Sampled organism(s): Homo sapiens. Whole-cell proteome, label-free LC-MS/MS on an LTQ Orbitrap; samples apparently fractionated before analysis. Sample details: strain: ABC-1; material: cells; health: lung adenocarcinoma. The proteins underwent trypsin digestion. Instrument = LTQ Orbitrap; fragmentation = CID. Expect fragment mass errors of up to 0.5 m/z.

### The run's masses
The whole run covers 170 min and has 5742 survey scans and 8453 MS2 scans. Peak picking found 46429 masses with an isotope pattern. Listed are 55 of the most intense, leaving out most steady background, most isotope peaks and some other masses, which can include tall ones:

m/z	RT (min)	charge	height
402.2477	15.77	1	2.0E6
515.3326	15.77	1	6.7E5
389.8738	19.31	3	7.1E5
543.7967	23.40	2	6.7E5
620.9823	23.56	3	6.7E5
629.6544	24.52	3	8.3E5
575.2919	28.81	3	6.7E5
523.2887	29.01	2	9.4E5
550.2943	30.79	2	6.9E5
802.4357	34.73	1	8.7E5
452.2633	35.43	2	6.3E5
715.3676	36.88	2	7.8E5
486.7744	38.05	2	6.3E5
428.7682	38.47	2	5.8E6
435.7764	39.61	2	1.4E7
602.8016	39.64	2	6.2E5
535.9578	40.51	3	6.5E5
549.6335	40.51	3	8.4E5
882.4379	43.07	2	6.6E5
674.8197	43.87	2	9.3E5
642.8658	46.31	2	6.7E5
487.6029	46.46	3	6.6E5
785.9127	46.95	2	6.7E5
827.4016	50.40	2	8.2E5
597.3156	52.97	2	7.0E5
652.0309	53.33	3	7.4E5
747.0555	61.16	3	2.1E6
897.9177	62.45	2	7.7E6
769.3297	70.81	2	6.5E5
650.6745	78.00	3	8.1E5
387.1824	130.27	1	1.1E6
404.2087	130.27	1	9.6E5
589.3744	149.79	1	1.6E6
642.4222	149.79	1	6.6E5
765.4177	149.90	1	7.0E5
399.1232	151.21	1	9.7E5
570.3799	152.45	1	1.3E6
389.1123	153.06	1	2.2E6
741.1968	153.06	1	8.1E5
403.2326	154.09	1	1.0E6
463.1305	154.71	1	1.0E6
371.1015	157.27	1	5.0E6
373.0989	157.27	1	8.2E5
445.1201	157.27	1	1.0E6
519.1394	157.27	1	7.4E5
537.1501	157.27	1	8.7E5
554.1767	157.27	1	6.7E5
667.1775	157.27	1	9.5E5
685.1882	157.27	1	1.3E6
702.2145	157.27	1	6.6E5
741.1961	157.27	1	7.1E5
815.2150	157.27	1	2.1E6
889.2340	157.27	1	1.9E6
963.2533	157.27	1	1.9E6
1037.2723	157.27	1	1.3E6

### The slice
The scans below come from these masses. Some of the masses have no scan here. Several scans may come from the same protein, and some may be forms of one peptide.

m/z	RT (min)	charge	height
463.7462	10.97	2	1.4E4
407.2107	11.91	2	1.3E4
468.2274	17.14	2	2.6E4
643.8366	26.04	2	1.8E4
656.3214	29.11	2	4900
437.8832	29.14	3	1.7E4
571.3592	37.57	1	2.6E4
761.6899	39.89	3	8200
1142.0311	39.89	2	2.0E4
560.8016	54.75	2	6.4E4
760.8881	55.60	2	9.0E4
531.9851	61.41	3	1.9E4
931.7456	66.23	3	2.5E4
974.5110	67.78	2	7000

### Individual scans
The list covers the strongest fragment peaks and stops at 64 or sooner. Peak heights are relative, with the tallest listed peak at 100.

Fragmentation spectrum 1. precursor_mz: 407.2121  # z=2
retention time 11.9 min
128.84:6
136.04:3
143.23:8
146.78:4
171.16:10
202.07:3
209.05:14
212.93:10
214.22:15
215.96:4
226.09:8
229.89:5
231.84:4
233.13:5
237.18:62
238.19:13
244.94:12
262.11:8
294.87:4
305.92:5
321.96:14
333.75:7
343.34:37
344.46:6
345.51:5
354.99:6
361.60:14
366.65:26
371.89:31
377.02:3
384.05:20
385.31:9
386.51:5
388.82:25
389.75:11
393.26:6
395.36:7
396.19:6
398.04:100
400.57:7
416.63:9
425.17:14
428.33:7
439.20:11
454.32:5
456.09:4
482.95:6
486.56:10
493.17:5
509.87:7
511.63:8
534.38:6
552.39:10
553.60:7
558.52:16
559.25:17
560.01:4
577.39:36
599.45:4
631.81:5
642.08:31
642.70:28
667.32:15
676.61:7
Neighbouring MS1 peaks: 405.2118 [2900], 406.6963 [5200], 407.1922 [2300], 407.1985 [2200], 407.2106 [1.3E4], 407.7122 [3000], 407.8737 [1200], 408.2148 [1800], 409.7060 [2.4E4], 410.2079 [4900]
Ranked matches: {"HVESVDK": "98%"}
Annotated peaks: 209.05 a2; 237.18 b2; 262.11 y2; 398.04 precursor-H2O(2+); 534.38 b5-H2O; 552.39 b5; 577.39 y5; 667.32 b6

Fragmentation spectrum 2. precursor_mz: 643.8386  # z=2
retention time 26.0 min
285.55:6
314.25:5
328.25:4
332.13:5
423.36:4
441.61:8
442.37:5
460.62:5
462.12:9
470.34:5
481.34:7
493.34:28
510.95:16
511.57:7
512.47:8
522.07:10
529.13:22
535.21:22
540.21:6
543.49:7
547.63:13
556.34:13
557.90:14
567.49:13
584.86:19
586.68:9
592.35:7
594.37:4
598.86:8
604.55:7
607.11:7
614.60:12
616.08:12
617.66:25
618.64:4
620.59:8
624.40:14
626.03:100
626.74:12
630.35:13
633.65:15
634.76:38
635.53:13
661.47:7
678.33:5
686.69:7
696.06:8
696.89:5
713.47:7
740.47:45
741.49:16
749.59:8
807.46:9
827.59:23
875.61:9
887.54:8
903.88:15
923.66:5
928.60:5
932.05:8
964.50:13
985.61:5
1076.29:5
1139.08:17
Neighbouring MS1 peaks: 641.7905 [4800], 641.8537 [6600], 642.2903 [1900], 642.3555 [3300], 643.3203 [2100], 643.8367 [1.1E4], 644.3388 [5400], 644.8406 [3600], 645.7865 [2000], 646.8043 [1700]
Ranked matches: {"EATGTSPSPLQAK": "99%"}
Annotated peaks: 328.25 y3-H2O; 493.34 y10(2+); 556.34 y5; 634.76 precursor-H2O(2+); 713.47 b8-H2O; 740.47 y7; 741.49 y7 isotope; 827.59 y8; 923.66 b10-H2O; 928.60 y9; 985.61 y10

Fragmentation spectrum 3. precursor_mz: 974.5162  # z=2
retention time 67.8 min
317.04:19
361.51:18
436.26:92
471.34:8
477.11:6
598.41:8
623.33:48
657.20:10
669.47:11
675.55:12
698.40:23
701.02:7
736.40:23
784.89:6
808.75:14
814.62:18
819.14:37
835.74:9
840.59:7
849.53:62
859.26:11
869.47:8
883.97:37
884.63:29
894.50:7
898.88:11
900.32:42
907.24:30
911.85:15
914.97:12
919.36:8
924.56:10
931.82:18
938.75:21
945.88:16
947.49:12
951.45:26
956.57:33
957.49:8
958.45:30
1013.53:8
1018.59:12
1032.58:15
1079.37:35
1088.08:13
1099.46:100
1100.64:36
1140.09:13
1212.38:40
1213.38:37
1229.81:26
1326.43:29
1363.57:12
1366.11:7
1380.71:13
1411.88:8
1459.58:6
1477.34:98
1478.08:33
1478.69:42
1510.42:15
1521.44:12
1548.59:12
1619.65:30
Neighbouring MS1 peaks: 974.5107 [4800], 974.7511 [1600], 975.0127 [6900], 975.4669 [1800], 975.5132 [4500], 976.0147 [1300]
Ranked matches: {"TVQAAPPALPGPPGAPVNMY": "90%"}
Annotated peaks: 471.34 b5; 623.33 y5; 736.40 b8; 849.53 b9; 1099.46 y11; 1212.38 y12; 1213.38 y12 isotope; 1363.57 y14-NH3; 1380.71 y14; 1459.58 y15-H2O; 1478.08 y15; 1548.59 y16; 1619.65 y17

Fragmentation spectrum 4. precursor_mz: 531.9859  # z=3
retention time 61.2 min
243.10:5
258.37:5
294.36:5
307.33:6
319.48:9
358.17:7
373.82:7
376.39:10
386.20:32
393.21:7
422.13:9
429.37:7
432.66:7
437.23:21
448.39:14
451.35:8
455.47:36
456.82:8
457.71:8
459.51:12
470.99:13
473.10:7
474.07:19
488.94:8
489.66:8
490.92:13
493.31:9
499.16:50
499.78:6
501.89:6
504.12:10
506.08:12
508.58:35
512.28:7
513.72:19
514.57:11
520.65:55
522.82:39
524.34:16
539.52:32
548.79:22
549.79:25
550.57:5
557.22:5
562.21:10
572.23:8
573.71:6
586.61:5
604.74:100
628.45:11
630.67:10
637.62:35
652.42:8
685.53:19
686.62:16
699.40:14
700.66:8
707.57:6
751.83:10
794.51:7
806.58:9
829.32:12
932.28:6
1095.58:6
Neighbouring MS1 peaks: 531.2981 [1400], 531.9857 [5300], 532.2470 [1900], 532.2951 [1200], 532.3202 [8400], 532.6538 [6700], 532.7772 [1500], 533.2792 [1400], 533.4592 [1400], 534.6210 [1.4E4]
Ranked matches: {"KSENLLPITVLPNR": "90%"}
Annotated peaks: 386.20 y3; 448.39 b8(2+); 455.47 y8(2+); 499.16 y4 or b9(2+); 539.52 b10-H2O(2+); 548.79 b10(2+); 572.23 b5; 604.74 b11(2+); 685.53 b6; 699.40 y6; 794.51 y7-H2O; 1095.58 b10

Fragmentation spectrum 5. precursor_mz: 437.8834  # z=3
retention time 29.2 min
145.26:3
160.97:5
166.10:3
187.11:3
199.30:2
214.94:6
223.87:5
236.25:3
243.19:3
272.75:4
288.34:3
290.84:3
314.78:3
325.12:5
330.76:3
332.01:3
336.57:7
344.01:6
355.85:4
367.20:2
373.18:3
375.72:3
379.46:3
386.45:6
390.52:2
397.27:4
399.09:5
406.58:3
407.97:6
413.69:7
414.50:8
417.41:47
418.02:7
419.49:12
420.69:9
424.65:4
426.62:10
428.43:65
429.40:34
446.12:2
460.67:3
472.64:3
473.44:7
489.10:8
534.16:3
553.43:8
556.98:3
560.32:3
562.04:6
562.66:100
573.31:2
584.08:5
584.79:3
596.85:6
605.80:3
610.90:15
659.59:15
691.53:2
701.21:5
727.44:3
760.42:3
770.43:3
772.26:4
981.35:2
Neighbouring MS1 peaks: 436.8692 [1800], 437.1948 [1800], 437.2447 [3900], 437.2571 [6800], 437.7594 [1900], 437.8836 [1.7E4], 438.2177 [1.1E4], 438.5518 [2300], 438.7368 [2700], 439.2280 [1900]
Ranked matches: {"TSFSQISDDRR": "90%"}
Annotated peaks: 446.12 y3; 489.10 y8(2+); 562.66 y9(2+); 605.80 y10(2+); 981.35 b9

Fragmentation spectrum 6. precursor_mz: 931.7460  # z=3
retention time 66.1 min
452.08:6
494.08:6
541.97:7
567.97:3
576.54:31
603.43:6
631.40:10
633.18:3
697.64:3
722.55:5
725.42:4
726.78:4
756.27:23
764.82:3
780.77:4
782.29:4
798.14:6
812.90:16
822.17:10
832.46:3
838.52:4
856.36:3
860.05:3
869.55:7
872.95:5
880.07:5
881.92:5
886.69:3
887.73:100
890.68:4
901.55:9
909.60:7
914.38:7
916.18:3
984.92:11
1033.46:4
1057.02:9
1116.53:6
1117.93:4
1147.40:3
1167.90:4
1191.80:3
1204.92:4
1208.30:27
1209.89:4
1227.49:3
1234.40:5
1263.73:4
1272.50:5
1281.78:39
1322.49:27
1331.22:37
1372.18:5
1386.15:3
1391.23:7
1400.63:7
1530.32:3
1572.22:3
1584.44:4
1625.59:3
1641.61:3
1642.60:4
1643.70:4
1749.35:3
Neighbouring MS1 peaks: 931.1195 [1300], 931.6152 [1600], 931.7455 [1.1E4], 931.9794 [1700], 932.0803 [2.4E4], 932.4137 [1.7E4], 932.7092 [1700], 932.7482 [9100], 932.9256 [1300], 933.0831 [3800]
Ranked matches: no reliable match

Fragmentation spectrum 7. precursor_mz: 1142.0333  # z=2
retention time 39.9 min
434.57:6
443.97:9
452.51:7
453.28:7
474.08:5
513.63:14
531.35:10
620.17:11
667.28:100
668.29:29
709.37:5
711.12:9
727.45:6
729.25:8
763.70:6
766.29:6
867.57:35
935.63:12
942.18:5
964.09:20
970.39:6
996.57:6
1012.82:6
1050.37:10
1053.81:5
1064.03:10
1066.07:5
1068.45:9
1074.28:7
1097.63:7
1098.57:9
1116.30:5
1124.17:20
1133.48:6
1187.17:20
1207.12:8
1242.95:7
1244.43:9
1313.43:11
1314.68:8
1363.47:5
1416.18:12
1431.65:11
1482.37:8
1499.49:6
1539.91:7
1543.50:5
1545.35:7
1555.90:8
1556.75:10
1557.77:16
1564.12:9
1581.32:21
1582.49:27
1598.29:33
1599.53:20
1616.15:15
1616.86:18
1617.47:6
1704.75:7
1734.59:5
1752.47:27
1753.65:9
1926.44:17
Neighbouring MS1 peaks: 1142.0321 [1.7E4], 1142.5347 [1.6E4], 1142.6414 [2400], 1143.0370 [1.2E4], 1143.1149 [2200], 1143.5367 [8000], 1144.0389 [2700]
Ranked matches: {"QIDSSPVGGETDETTVSQNYR": "98%"}
Annotated peaks: 443.97 b4; 531.35 b5; 667.28 y5; 668.29 y5 isotope; 709.37 b7-H2O; 727.45 b7; 867.57 y7; 964.09 y18(2+); 970.39 b10; 1097.63 y9; 1313.43 y11; 1556.75 y14; 1616.86 b16; 1752.47 y16; 1753.65 y16 isotope

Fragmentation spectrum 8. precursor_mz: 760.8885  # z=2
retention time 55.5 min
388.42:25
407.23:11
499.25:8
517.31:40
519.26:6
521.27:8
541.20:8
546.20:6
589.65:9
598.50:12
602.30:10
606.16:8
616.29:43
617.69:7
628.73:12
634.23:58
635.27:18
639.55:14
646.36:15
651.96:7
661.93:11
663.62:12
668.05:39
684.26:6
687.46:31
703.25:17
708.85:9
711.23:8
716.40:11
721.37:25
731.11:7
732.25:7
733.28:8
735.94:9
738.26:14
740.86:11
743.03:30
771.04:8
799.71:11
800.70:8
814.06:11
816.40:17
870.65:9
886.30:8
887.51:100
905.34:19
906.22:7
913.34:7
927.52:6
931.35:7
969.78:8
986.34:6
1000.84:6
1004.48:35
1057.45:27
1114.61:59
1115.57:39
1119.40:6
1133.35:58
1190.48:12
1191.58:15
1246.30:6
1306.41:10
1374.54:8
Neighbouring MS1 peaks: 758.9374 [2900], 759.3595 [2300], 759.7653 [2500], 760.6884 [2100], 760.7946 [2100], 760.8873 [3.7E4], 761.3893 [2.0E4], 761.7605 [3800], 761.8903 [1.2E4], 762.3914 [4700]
Ranked matches: {"DAGYGGISLAVEGPSK": "99%"}
Annotated peaks: 388.42 y4; 407.23 b4; 499.25 y5-H2O; 517.31 y5; 521.27 b6; 606.16 a7; 616.29 y6; 634.23 b7; 635.27 b7 isotope; 639.55 y13(2+); 668.05 y14(2+); 687.46 y7; 703.25 b8-H2O or y15(2+); 721.37 b8; 816.40 b9-H2O; 887.51 y9; 905.34 b10; 906.22 b10 isotope; 986.34 b11-H2O; 1004.48 b11; 1057.45 y11; 1114.61 y12; 1115.57 y12 isotope; 1133.35 b12; 1190.48 b13; 1374.54 b15

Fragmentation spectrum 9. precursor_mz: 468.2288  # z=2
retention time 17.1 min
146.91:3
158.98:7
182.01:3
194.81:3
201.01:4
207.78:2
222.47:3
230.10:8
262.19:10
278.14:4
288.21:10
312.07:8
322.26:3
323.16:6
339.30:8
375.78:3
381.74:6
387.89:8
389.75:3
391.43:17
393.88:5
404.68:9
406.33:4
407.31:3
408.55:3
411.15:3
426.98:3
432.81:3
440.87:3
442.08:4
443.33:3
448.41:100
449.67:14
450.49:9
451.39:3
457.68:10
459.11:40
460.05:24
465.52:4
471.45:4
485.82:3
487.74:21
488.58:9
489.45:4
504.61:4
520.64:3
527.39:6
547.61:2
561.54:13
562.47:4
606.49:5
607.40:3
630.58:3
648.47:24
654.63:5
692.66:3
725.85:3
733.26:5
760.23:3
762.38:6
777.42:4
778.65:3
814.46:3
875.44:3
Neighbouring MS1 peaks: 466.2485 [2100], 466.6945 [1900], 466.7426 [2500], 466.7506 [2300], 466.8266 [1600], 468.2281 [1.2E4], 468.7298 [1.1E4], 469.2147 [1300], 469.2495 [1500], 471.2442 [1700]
Ranked matches: {"SAESIGESR": "99%"}
Annotated peaks: 262.19 y2; 288.21 b3; 391.43 y3; 448.41 y4; 459.11 precursor-H2O(2+); 527.39 b6-H2O; 561.54 y5; 562.47 y5 isotope; 648.47 y6; 777.42 y7

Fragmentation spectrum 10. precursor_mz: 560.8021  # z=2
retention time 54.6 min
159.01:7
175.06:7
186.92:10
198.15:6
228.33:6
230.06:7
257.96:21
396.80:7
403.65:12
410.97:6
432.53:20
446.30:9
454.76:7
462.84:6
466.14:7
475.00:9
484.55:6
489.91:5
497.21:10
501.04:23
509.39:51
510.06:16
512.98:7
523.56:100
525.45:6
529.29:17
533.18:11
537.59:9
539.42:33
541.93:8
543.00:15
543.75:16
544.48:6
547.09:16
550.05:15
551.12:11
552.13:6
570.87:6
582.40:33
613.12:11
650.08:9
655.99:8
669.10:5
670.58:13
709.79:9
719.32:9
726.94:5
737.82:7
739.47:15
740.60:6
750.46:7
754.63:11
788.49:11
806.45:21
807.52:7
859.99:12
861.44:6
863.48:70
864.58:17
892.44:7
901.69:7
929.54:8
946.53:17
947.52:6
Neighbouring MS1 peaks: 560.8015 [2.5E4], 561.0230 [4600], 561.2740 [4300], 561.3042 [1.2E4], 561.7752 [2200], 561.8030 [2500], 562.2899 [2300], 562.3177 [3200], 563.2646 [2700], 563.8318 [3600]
Ranked matches: {"AWGPGLHGGIVG": "99%"}
Annotated peaks: 159.01 immonium W; 175.06 y2; 230.06 a2; 403.65 y9(2+); 432.53 y10(2+); 523.56 b11(2+); 525.45 y11(2+); 539.42 y6; 582.40 b6; 719.32 b7; 788.49 y9-H2O; 806.45 y9; 807.52 y9 isotope; 863.48 y10; 864.58 y10 isotope; 946.53 b10; 947.52 b10 isotope

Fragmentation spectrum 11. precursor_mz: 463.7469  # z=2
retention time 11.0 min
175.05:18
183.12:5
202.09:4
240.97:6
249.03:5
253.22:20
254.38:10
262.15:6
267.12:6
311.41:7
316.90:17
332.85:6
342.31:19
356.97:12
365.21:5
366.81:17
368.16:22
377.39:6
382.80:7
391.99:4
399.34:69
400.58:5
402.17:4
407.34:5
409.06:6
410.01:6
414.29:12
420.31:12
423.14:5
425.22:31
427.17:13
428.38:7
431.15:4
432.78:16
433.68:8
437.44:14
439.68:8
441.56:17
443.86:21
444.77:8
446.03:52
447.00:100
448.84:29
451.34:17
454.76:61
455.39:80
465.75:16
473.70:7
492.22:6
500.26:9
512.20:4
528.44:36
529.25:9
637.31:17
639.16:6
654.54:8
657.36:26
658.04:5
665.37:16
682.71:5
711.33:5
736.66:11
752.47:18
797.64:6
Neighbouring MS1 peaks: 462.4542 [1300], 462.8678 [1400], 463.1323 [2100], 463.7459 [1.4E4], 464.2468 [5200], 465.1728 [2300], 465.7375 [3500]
Ranked matches: {"LREEHSR": "98%"}
Annotated peaks: 175.05 y1; 253.22 b2-NH3; 262.15 y2; 399.34 y3 or b3; 407.34 y6(2+); 454.76 precursor-H2O(2+); 528.44 y4; 529.25 y4 isotope; 657.36 y5; 665.37 b5; 752.47 b6

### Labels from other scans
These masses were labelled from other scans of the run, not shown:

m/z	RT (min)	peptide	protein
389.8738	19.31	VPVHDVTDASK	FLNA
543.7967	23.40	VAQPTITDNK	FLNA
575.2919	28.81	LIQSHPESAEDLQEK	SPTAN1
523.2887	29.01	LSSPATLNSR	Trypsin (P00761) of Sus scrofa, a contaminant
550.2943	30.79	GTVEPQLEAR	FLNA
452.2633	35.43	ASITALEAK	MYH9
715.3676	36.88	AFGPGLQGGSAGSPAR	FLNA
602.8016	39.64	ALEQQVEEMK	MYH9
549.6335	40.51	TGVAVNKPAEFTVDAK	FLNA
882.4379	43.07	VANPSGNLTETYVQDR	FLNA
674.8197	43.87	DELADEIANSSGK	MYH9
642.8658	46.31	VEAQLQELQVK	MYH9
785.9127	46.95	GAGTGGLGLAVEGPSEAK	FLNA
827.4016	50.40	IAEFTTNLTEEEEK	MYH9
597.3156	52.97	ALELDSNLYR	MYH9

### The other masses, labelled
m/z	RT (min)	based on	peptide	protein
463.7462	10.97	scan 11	LREEHSR	EVPL
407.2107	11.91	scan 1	HVESVDK	SCRIB
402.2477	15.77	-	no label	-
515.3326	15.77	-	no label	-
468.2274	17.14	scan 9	SAESIGESR	EXPH5
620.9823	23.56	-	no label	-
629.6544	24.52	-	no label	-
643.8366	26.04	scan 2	EATGTSPSPLQAK	SYTL2
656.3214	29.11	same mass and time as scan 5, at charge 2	TSFSQISDDRR	EXPH5
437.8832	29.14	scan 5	TSFSQISDDRR	EXPH5
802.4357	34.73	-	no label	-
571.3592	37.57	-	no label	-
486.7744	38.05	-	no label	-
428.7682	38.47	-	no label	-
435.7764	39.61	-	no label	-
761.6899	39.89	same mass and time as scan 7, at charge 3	QIDSSPVGGETDETTVSQNYR	SEC16A
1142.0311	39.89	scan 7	QIDSSPVGGETDETTVSQNYR	SEC16A
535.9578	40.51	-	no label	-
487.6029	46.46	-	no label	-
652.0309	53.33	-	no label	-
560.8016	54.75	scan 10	AWGPGLHGGIVG	FLNB
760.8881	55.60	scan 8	DAGYGGISLAVEGPSK	FLNB
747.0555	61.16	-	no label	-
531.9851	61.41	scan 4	KSENLLPITVLPNR	EXPH5
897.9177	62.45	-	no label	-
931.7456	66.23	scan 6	no label	-
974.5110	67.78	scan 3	TVQAAPPALPGPPGAPVNMY	SEC16A
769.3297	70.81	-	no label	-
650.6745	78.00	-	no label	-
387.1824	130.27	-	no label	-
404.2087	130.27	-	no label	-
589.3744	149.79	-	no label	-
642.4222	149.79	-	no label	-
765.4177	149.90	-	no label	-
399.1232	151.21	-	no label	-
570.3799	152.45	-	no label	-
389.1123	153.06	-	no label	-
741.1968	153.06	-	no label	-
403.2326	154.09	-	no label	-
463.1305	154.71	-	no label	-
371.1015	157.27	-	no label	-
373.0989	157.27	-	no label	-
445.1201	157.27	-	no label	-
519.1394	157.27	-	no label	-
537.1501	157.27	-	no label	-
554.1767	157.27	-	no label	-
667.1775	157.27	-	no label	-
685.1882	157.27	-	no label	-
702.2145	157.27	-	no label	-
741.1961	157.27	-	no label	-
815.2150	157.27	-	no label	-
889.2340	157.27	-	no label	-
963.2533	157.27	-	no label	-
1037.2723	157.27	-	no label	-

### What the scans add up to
- Scans 3 and 7: 2 peptides of Protein transport protein Sec16A (SEC16A, O15027). These scans cover residues 565-585 and 2163-2182 of its 2357 residues.
- Scans 4, 5 and 9: 3 peptides of Exophilin-5 (EXPH5, Q8NEV8). These scans cover residues 629-639, 1650-1658 and 1668-1681 of its 1989 residues.
- Scans 8 and 10: 2 peptides of Filamin-B (FLNB, O75369). These scans cover residues 554-565 and 2029-2044 of its 2602 residues.